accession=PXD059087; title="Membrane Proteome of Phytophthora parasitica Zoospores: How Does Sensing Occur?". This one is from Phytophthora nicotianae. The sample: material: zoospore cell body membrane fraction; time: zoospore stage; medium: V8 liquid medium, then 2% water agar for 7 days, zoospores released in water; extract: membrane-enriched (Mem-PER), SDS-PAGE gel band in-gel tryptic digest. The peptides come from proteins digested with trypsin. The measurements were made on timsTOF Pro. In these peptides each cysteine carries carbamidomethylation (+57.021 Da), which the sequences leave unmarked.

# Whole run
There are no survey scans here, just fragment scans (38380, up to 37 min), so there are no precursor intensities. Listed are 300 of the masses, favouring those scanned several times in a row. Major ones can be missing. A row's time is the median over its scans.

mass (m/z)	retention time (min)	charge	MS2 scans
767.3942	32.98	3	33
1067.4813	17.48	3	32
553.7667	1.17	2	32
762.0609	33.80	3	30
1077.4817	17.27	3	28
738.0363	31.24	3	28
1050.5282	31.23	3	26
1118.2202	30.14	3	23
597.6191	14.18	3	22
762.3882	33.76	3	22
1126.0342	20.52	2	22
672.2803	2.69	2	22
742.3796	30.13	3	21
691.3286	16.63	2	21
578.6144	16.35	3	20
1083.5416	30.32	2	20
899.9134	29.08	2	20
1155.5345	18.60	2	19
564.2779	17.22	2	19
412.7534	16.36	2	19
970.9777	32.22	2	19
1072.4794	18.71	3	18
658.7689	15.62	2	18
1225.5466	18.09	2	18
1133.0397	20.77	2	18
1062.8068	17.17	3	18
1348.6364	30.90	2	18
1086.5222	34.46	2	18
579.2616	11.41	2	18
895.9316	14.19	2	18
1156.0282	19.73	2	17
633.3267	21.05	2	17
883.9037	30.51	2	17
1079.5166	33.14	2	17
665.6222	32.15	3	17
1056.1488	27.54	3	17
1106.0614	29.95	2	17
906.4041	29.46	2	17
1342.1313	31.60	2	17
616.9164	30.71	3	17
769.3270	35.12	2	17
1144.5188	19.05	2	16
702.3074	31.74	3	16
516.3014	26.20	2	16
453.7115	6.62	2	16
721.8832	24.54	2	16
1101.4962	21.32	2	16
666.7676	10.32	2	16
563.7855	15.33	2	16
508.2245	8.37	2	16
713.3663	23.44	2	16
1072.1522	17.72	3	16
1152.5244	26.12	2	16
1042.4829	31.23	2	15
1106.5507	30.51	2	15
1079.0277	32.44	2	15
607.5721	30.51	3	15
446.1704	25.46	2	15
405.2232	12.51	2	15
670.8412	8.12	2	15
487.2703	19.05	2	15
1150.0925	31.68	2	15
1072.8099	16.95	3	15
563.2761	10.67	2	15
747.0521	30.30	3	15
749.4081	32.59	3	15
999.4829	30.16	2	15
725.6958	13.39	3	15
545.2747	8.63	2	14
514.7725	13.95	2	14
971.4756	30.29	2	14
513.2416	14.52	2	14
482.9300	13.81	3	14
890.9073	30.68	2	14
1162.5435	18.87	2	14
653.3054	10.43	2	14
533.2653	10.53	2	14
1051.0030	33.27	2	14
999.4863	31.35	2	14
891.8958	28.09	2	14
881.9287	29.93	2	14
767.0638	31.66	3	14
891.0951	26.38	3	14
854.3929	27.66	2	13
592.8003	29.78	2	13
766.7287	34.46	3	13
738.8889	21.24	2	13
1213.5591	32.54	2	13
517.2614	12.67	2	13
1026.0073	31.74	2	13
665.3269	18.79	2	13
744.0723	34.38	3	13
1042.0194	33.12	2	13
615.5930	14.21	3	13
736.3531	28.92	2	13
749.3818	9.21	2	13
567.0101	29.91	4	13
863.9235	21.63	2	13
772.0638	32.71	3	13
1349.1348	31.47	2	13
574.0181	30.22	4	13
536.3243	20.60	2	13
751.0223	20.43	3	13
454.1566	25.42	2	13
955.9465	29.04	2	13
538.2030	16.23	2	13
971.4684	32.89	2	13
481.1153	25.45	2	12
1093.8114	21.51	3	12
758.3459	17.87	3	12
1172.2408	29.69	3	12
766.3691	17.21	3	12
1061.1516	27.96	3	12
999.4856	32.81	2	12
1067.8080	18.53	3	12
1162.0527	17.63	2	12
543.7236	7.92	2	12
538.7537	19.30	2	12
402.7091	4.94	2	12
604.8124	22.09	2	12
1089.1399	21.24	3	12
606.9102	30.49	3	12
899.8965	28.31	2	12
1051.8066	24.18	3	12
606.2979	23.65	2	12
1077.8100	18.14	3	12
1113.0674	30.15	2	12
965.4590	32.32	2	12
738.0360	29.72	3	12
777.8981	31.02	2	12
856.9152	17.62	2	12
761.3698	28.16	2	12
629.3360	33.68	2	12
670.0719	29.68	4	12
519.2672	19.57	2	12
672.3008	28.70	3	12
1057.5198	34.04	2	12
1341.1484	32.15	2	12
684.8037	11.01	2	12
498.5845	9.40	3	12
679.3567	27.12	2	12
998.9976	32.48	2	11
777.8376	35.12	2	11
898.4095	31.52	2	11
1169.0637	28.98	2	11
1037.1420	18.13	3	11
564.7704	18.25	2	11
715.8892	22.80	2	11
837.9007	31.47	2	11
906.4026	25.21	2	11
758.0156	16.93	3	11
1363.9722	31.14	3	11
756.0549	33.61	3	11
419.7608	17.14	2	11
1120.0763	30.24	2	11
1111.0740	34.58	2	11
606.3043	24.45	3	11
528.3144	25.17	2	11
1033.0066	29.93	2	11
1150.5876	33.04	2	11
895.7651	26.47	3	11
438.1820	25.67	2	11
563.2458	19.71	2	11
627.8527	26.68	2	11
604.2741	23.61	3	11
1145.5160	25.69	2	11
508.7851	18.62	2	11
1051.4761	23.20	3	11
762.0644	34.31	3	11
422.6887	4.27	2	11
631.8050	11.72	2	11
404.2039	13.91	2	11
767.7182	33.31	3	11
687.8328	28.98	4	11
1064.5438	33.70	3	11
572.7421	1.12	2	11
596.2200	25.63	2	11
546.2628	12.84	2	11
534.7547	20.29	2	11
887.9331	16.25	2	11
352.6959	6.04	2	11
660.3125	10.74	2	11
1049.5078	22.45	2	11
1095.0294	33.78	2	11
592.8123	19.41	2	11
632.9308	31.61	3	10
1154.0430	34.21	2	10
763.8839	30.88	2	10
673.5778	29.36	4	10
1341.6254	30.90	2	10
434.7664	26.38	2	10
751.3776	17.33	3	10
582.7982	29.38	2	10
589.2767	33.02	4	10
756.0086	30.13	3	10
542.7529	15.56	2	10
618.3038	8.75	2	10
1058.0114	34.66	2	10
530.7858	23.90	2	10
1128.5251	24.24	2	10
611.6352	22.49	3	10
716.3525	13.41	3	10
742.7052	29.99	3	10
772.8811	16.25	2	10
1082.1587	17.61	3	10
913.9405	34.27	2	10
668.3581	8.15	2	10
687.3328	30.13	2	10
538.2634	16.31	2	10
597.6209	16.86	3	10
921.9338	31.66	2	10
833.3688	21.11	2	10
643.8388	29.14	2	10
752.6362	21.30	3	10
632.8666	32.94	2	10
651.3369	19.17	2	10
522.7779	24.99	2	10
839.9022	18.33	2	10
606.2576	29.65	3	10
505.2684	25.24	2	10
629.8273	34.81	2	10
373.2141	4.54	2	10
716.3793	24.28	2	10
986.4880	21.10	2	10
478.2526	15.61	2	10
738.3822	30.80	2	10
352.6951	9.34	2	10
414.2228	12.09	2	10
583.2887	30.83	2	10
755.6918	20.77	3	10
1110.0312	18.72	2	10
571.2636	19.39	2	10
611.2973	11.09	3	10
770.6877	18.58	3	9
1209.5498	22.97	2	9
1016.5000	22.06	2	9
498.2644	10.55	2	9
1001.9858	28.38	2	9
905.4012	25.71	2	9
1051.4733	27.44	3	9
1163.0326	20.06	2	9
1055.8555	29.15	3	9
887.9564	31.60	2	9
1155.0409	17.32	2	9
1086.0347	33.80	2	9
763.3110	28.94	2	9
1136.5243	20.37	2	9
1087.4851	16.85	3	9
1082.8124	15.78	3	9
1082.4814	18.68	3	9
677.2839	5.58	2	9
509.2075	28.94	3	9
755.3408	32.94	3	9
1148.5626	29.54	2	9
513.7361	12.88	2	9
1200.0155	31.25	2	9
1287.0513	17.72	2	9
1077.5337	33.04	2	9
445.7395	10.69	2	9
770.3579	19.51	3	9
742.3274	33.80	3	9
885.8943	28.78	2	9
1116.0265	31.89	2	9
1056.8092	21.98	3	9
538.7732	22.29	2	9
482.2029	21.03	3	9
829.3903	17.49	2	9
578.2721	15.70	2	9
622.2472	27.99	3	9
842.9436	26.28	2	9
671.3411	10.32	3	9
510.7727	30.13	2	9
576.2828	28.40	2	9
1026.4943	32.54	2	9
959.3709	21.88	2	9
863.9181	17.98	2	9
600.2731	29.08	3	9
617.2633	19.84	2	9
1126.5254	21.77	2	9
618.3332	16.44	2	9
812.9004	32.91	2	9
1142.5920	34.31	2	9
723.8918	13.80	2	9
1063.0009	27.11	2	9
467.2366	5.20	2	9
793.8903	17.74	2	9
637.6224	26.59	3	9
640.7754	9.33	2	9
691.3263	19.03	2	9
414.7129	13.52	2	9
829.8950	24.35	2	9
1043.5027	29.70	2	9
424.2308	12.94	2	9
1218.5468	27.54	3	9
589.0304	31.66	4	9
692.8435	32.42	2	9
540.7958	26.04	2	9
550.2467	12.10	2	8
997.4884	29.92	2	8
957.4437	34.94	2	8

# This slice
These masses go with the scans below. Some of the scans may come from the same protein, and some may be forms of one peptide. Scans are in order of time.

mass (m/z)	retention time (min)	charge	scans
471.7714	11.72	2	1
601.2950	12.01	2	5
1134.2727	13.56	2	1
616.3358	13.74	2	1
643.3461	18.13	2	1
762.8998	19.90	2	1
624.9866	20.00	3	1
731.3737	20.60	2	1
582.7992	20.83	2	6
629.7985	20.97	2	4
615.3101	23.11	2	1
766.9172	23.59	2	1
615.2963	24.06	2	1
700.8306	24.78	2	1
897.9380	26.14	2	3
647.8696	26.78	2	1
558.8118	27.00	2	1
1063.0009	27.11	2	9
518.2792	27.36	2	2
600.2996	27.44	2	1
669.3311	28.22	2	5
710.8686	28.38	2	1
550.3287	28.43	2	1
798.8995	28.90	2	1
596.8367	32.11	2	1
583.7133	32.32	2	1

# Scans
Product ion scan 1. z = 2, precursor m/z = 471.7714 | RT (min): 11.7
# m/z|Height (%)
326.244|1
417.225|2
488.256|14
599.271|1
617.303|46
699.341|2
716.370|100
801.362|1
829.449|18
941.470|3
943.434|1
Explained peaks:
ion	m/z
y6	716.37
y5	617.30
y7	829.45
y4	488.26
y3	417.23
y6-NH3	699.34
b3	326.24
Suggested sequence: LLVEAQNR 0.99
From: ABC transporter B family member 11 (L916_11492, W2IT39)

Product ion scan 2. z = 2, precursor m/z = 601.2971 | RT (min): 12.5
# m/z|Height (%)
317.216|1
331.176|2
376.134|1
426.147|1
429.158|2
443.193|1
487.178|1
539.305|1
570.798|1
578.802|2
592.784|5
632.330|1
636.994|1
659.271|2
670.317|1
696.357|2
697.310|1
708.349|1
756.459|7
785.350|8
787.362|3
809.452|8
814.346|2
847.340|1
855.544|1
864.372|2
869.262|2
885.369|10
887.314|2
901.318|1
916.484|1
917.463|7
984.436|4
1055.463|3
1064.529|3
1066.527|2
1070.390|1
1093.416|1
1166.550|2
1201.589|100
Explained peaks:
ion	m/z
precursor	1201.59
b8	885.37
y9	917.46
precursor-NH3^2+	592.78
b9	984.44
y10	1064.53
b10	1055.46
b7	814.35
y3	317.22
y6	632.33
b8^2+	443.19
Suggested sequence: HFEGVDEAVAK 0.99
From: CCT-theta (L914_18331, W2FXR2)

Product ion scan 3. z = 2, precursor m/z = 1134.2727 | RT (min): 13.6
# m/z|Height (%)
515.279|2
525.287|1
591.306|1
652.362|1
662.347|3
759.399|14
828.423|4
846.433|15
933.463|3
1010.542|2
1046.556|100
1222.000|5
Explained peaks: nothing assigned
Suggested sequence: unknown

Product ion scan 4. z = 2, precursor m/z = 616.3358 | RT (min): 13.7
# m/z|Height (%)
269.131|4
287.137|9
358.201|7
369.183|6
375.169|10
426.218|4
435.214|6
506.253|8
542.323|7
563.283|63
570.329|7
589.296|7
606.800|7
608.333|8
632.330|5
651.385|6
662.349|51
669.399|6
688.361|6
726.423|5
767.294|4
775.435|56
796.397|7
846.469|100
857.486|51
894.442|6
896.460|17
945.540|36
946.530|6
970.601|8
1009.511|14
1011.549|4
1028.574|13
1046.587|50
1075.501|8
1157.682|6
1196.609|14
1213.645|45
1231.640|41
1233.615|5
Explained peaks:
ion	m/z
y10	846.47
y7	563.28
y9	775.44
y8	662.35
y12	1046.59
y11	945.54
y12-H2O	1028.57
b3	287.14
y6	506.25
b6	570.33
b4-NH3	369.18
y5	435.21
b7	669.40
b7-H2O	651.39
b8	726.42
Suggested sequence: GQTVALVGASGSGK 0.99
From: ABC transporter B family member 11 (L916_11492, W2IT39)

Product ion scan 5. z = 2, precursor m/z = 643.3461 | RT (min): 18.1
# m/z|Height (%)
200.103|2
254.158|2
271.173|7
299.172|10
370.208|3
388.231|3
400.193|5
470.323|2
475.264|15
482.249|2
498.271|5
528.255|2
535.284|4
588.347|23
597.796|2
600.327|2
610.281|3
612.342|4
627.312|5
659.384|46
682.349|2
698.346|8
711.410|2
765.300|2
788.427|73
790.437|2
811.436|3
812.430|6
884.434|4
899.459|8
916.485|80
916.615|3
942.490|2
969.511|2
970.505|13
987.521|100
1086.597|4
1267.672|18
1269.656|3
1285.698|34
Explained peaks:
ion	m/z
y9	987.52
y8	916.49
y7	788.43
y6	659.38
y5	588.35
y4	475.26
y9-NH3	970.51
b4	299.17
b8	698.35
y8-NH3	899.46
b6	498.27
b7	627.31
y10	1086.60
y10-NH3^2+	535.28
y3	388.23
b9	811.44
b5	370.21
b7-NH3	610.28
b3	200.10
y9-H2O	969.51
Suggested sequence: AGAVAQEALSNVR 0.99
From: ABC transporter B family member 11 (L916_11492, W2IT39)

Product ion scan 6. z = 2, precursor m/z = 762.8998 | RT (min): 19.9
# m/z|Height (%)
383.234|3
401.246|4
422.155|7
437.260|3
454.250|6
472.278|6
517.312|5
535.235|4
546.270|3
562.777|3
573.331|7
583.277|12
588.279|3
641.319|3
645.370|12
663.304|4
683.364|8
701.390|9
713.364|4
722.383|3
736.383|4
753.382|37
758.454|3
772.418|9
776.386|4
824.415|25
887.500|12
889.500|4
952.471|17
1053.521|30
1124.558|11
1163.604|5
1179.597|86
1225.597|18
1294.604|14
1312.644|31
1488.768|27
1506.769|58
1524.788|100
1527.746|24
Explained peaks:
ion	m/z
precursor	1524.79
y7	753.38
y13	1312.64
y10	1053.52
y8	824.42
y12	1225.60
y9	952.47
y13-H2O	1294.60
y5	583.28
y11	1124.56
b7	701.39
b8	772.42
b7-H2O	683.36
b6	573.33
b5	472.28
b4	401.25
y14^2+	713.36
y11^2+	562.78
b4-H2O	383.23
Suggested sequence: VLSTATQAGLESYGK 0.99
From: ABC transporter B family member 11 (L916_11492, W2IT39)

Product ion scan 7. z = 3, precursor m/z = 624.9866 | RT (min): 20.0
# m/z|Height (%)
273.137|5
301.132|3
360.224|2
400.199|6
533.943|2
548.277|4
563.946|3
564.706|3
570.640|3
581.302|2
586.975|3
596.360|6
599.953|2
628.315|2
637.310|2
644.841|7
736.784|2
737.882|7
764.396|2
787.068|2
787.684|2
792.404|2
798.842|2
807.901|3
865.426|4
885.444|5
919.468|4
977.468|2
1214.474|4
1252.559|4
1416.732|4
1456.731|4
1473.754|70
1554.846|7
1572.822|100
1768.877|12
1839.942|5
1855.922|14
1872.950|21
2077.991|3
Explained peaks:
ion	m/z
y14	1572.82
y13	1473.75
precursor	1872.95
y11^2+	644.84
b3	400.20
a2	273.14
y12	1416.73
y8	919.47
y13-NH3	1456.73
b2	301.13
y15^3+	586.98
y3	360.22
Suggested sequence: NWVGQIQQHADVHVNK 0.90
From: Ras-related protein Rab-1 (AM587_10017679, W2GLB2)

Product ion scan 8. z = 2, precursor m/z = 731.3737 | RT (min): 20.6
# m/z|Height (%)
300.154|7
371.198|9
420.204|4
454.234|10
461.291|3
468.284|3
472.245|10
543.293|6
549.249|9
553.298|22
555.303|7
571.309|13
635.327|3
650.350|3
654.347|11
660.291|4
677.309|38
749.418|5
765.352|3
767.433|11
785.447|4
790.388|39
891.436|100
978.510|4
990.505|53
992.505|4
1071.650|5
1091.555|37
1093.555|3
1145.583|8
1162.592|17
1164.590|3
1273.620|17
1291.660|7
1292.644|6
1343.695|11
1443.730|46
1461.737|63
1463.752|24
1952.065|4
Explained peaks:
ion	m/z
y8	891.44
precursor	1461.74
y9	990.51
y7	790.39
y6	677.31
y10	1091.56
b6-H2O	553.30
y12-H2O	1273.62
y11	1162.59
b6	571.31
b8-H2O	767.43
b7-H2O	654.35
b5	472.25
b5-H2O	454.23
y5	549.25
b4	371.20
y11-NH3	1145.58
b3	300.15
y4	420.20
b8	785.45
Suggested sequence: VAEATVTIQEGMGR 0.99
From: ABC transporter B family member 11 (L916_11492, W2IT39)

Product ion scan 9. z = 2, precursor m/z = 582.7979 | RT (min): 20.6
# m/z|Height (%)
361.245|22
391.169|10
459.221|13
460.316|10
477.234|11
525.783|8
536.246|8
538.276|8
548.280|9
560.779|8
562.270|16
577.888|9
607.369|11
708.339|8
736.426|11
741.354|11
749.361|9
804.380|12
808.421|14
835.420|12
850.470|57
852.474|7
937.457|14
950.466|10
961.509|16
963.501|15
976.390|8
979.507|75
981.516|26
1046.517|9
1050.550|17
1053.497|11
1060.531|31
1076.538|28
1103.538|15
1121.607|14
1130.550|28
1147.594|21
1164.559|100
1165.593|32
Explained peaks: nothing assigned
Suggested sequence: unknown

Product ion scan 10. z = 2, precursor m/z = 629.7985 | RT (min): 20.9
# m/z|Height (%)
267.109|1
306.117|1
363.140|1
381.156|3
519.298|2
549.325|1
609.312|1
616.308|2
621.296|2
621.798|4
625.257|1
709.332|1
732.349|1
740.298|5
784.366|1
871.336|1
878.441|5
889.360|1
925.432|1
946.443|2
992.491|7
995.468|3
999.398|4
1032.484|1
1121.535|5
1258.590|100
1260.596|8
Explained peaks:
ion	m/z
precursor	1258.59
y8	992.49
y9	1121.54
y7	878.44
b6	740.30
b8	999.40
b3	381.16
precursor-NH3^2+	621.30
y4	519.30
y5-H2O	616.31
b7	871.34
b3-H2O	363.14
b2	267.11
Suggested sequence: HENPFDMQIK 0.99
From: Ras-related protein Rab-1 (AM587_10017679, W2GLB2)

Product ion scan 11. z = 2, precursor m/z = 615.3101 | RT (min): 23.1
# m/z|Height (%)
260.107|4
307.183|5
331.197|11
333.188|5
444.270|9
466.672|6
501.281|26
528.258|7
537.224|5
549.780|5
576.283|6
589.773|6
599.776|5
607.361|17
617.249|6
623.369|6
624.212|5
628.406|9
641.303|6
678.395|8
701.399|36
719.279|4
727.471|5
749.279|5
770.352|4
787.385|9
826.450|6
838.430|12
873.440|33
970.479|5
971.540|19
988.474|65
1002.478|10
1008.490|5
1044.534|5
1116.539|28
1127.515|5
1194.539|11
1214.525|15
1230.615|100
Explained peaks:
ion	m/z
y9	988.47
y6	701.40
y8	873.44
y10	1116.54
y4	501.28
y2	333.19
y9-H2O	970.48
Suggested sequence: IQDGDSLPAWK 0.95
From: Mitochondrial Carrier (MC) Family (AM587_10010951, W2IVK9)

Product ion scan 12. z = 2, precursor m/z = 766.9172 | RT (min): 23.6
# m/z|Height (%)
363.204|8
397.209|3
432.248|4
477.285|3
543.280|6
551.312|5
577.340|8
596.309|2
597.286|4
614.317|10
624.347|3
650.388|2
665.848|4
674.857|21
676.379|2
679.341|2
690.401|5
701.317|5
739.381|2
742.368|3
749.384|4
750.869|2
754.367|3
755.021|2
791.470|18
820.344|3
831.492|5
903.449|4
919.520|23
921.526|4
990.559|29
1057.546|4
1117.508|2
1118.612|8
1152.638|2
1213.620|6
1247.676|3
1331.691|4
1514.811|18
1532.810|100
Explained peaks:
ion	m/z
y9	990.56
y8	919.52
y12^2+	674.86
y7	791.47
b6	614.32
y10	1118.61
y5	577.34
y3	363.20
b5	543.28
y6	690.40
b10	1057.55
y12-H2O^2+	665.85
b6-NH3	597.29
y12-NH3	1331.69
b4-H2O	397.21
y11	1247.68
b7	742.37
b6-H2O	596.31
b11-H2O	1152.64
Suggested sequence: ALTEQAQTLTLTSR 0.99
From: Ornithine aminotransferase (L914_13088, W2MXJ7)

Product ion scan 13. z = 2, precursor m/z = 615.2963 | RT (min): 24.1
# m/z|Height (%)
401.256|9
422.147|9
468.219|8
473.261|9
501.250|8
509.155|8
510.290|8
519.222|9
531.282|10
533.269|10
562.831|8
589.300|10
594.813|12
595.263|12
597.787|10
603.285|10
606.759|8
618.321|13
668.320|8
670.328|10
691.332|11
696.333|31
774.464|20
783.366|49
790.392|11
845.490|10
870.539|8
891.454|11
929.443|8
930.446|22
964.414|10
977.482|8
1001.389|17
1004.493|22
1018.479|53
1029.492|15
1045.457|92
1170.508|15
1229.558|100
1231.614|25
Explained peaks:
ion	m/z
y9	1045.46
y7	783.37
y6	696.33
y5	533.27
Suggested sequence: AIDFSYDAATR 0.95
From: Manganese-transporting ATPase 4 (AM587_10012056, A0A0W8B8I3)

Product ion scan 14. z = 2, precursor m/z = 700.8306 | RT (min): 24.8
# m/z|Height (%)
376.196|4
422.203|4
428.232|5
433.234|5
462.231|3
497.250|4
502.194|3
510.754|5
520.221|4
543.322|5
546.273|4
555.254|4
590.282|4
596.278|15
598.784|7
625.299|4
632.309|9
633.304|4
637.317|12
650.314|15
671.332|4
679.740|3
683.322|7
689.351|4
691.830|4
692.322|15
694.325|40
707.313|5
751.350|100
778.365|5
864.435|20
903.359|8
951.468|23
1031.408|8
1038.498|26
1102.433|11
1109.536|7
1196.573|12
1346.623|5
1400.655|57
Explained peaks:
ion	m/z
y9	751.35
precursor	1400.66
y8	694.33
y12	1038.50
y11	951.47
y10	864.44
b7	650.31
precursor-NH3^2+	692.32
y7	637.32
y14	1196.57
b7-H2O	632.31
y14^2+	598.78
y13	1109.54
y12-H2O^2+	510.75
y14-NH3^2+	590.28
y13-H2O^2+	546.27
precursor-H2O^2+	691.83
y4	376.20
Suggested sequence: GFSASSLGGGFGGGSR 0.99

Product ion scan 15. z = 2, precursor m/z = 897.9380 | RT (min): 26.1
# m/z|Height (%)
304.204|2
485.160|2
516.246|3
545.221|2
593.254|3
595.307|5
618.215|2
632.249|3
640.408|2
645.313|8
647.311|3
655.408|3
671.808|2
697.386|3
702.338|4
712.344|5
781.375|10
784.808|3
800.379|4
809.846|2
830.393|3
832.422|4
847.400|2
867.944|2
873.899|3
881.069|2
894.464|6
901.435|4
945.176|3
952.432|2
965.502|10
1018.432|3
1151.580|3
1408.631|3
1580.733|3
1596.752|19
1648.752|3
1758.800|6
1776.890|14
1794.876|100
Explained peaks:
ion	m/z
precursor	1794.88
y15	1596.75
y7	781.38
y9	965.50
b6	645.31
y8	894.46
y5	595.31
b9	901.44
b7	702.34
b16	1648.75
b8	830.39
Suggested sequence: VVSTEEGQALADEYGVK 0.99
From: Ras-related protein Rab-1 (AM587_10017679, W2GLB2)

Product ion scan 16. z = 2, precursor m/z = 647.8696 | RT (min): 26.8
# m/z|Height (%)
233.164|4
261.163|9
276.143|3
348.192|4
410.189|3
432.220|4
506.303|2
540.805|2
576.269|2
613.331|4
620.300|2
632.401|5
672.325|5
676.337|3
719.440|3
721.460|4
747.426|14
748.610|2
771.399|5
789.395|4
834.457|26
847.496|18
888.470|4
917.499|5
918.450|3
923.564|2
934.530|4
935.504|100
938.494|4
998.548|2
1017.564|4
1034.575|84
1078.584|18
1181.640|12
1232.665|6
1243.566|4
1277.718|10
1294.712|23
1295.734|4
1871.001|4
Explained peaks:
ion	m/z
y9	935.50
y10	1034.58
y8	834.46
y7	747.43
y11	1181.64
b2	261.16
y6	632.40
y9-H2O	917.50
internal FVT	348.19
a2	233.16
b9-H2O	918.45
Suggested sequence: IFVTSDTATIVK 0.99
From: CCT-theta (L914_18331, W2FXR2)

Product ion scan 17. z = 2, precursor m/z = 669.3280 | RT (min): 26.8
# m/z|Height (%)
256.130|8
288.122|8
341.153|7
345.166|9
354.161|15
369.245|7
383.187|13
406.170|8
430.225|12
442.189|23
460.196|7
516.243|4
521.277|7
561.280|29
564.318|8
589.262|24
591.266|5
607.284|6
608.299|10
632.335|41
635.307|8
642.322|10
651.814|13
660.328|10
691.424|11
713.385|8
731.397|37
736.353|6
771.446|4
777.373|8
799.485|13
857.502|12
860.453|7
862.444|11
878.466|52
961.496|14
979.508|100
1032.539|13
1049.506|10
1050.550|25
Explained peaks:
ion	m/z
y9	979.51
y8	878.47
y6	632.34
y7	731.40
y5	561.28
y10	1050.55
b6-H2O	589.26
b5-H2O	442.19
y9-H2O	961.50
y10-H2O	1032.54
precursor-H2O^2+	660.33
b8	777.37
b3	288.12
y7-H2O	713.39
y8-H2O	860.45
b5	460.20
b6	607.28
Suggested sequence: (+42.01)-GSTATFVASETPK 0.99
From: ABC transporter B family member 11 (L916_11492, W2IT39)

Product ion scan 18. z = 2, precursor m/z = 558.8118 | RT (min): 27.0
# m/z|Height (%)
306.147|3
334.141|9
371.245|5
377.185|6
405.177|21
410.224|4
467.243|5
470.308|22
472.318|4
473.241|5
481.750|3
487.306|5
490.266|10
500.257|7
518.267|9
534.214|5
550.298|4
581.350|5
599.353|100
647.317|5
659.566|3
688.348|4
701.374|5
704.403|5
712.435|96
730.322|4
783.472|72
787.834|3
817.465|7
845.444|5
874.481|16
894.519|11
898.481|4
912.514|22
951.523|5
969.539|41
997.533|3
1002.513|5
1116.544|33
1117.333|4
Explained peaks:
ion	m/z
y5	599.35
y6	712.44
y7	783.47
y9	969.54
y8	912.51
y4	470.31
b4	405.18
y8-H2O	894.52
a5	490.27
b3	334.14
b5	518.27
b5-H2O	500.26
a4	377.19
y3	371.25
b8	845.44
y5-H2O	581.35
y9-H2O	951.52
precursor-NH3^2+	550.30
a3	306.15
Suggested sequence: FGEAIEVVPR 0.99
From: CCT-theta (L914_18331, W2FXR2)

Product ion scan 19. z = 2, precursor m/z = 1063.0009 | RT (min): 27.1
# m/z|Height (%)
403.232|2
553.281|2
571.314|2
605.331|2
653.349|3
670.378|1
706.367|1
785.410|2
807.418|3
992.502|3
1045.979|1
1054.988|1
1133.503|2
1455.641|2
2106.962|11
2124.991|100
Explained peaks: nothing assigned
Suggested sequence: no peptide assigned

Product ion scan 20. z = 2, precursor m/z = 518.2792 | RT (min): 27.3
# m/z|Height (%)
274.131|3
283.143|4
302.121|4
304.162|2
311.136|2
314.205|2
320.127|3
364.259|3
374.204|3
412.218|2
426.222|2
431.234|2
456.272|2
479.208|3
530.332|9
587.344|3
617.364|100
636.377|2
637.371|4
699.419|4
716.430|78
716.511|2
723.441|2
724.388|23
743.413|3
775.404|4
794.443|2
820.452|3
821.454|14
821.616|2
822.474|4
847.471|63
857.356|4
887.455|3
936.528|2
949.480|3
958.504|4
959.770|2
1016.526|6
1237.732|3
Explained peaks:
ion	m/z
y5	617.36
y6	716.43
y7	847.47
y4	530.33
b3-H2O	302.12
b3	320.13
internal MVSL	431.23
internal SLL	314.21
y2	304.16
Suggested sequence: STMVSLLER 0.99
From: ABC transporter B family member 11 (L916_11492, W2IT39)

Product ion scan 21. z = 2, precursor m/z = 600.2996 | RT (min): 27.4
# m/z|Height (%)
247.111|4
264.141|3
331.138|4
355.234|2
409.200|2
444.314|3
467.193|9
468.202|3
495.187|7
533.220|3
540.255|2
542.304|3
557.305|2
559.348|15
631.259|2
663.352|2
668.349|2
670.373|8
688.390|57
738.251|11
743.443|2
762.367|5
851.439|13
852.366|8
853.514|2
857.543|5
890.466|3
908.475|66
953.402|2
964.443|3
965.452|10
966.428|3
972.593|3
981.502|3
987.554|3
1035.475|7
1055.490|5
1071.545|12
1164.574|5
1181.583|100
Explained peaks:
ion	m/z
y8	908.48
y6	688.39
y5	559.35
y7	851.44
y9	1071.55
y6-H2O	670.37
b9-H2O	1035.48
b4-NH3	495.19
b3-H2O	331.14
b8-H2O	964.44
y8-H2O	890.47
y4	444.31
Suggested sequence: QYGYEDLLAK 0.99
From: CCT-theta (L914_18331, W2FXR2)

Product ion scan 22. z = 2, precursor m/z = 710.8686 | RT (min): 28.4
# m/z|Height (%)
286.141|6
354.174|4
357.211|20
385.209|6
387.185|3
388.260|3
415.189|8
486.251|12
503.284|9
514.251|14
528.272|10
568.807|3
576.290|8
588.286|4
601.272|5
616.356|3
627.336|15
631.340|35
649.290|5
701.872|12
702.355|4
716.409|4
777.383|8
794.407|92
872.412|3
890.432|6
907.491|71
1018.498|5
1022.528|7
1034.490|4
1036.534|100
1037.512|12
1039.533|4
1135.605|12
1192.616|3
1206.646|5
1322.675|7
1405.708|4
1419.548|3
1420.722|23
Explained peaks:
ion	m/z
y8	1036.53
y6	794.41
y7	907.49
y5	631.34
b6	627.34
b5	514.25
precursor-H2O^2+	701.87
y9	1135.61
y4	503.28
y6-NH3	777.38
b4	385.21
b3	286.14
y10	1206.65
precursor-NH3^2+	702.36
y3	388.26
Suggested sequence: VDAVELYQDQLK 0.99
From: Calcium permeable stress-gated cation channel 1 (AM587_10014000, A0A0W8C932)

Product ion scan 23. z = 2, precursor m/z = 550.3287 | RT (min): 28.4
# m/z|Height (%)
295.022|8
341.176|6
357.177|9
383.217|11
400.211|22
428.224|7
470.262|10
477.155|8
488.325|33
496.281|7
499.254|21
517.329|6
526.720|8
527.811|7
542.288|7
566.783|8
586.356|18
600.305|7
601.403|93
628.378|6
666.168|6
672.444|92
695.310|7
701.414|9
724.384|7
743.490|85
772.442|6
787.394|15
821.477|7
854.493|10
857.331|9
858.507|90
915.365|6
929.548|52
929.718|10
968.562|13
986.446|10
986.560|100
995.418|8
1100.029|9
Explained peaks:
ion	m/z
y10	986.56
y5	601.40
y6	672.44
y8	858.51
y7	743.49
y9	929.55
y4	488.33
b6	499.25
y10-H2O	968.56
b4	357.18
b5	428.22
Suggested sequence: LGADAAITVLR 0.99
From: CCT-theta (L914_18331, W2FXR2)

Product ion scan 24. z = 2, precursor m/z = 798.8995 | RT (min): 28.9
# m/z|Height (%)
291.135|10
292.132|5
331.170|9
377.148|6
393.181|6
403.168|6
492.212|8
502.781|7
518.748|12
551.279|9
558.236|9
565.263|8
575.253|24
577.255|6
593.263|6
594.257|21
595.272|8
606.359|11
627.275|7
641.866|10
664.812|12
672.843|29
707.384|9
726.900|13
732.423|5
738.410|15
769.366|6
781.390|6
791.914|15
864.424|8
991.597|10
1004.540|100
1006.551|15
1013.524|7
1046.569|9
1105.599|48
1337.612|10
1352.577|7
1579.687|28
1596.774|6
Explained peaks:
ion	m/z
y9	1004.54
y10	1105.60
y13-H2O^2+	672.84
b6-H2O	575.25
b13	1337.61
a6	565.26
b5	492.21
y9^2+	502.78
b4-H2O	403.17
b6	593.26
b3	292.13
Suggested sequence: SFGEATPGLDQYAIK 0.90
From: CCT-theta (L914_18331, W2FXR2)

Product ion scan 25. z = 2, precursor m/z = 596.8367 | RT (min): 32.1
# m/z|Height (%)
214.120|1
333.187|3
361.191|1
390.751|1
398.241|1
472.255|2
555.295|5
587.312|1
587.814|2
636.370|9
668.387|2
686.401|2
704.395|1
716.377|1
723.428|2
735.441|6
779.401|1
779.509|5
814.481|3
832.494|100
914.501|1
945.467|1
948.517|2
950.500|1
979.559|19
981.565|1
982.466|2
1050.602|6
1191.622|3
Explained peaks:
ion	m/z
y7	832.49
y8	979.56
y5	636.37
y6	735.44
y9	1050.60
y7-H2O	814.48
internal PVFQ	472.26
b4	361.19
b3	214.12
Suggested sequence: AAAFPVFQTIK 0.99
From: ABC transporter B family member 11 (L916_11492, W2IT39)

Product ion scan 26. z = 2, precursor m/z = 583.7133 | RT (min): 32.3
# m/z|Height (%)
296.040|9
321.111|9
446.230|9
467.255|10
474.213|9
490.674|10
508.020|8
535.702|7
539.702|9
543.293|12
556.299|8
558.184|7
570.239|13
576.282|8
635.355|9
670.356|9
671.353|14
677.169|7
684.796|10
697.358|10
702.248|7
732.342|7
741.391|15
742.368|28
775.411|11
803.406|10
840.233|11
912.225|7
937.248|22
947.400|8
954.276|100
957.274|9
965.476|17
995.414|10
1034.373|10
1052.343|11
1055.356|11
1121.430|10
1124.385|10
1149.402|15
Explained peaks: nothing assigned
Suggested sequence: no peptide assigned

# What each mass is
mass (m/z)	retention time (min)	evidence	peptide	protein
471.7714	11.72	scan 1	LLVEAQNR	ABC transporter B family member 11 (W2IT39)
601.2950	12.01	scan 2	HFEGVDEAVAK	CCT-theta (W2FXR2)
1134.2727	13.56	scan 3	unassigned	-
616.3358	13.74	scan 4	GQTVALVGASGSGK	ABC transporter B family member 11 (W2IT39)
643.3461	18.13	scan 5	AGAVAQEALSNVR	ABC transporter B family member 11 (W2IT39)
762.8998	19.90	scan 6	VLSTATQAGLESYGK	ABC transporter B family member 11 (W2IT39)
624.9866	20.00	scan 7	NWVGQIQQHADVHVNK	Ras-related protein Rab-1 (W2GLB2)
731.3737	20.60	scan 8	VAEATVTIQEGMGR	ABC transporter B family member 11 (W2IT39)
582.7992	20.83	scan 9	unassigned	-
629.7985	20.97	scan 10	HENPFDMQIK	Ras-related protein Rab-1 (W2GLB2)
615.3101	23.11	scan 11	IQDGDSLPAWK	Mitochondrial Carrier (MC) Family (W2IVK9)
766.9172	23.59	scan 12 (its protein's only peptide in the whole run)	ALTEQAQTLTLTSR	Ornithine aminotransferase (W2MXJ7) (rests on one peptide)
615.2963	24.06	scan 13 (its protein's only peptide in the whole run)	AIDFSYDAATR	Manganese-transporting ATPase 4 (A0A0W8B8I3) (rests on one peptide)
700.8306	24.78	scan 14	GFSASSLGGGFGGGSR	-
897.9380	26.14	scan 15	VVSTEEGQALADEYGVK	Ras-related protein Rab-1 (W2GLB2)
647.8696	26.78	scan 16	IFVTSDTATIVK	CCT-theta (W2FXR2)
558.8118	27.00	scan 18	FGEAIEVVPR	CCT-theta (W2FXR2)
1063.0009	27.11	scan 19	unassigned	-
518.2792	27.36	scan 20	STMVSLLER	ABC transporter B family member 11 (W2IT39)
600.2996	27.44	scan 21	QYGYEDLLAK	CCT-theta (W2FXR2)
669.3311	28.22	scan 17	(+42.01)-GSTATFVASETPK	ABC transporter B family member 11 (W2IT39)
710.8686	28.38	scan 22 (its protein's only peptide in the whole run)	VDAVELYQDQLK	Calcium permeable stress-gated cation channel 1 (A0A0W8C932) (rests on one peptide)
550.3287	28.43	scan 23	LGADAAITVLR	CCT-theta (W2FXR2)
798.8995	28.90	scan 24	SFGEATPGLDQYAIK	CCT-theta (W2FXR2)
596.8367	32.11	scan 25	AAAFPVFQTIK	ABC transporter B family member 11 (W2IT39)
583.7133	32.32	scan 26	unassigned	-

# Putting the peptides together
- Scans 1, 4, 5, 6, 8, 17, 20 and 25: 8 peptides of ABC transporter B family member 11 (L916_11492, W2IT39). These scans cover residues 2-14, 169-182, 229-256, 365-375, 439-447, 632-639 and 1074-1087 of its 1290 residues.
- Scans 2, 16, 18, 21, 23 and 24: 6 peptides of CCT-theta (L914_18331, W2FXR2). These scans cover residues 42-52, 84-95, 193-202, 449-463, 465-474 and 536-546 of its 564 residues.
- Scans 7, 10 and 15: 3 peptides of Ras-related protein Rab-1 (AM587_10017679, W2GLB2). These scans cover residues 4-13, 104-119 and 133-149 of its 202 residues.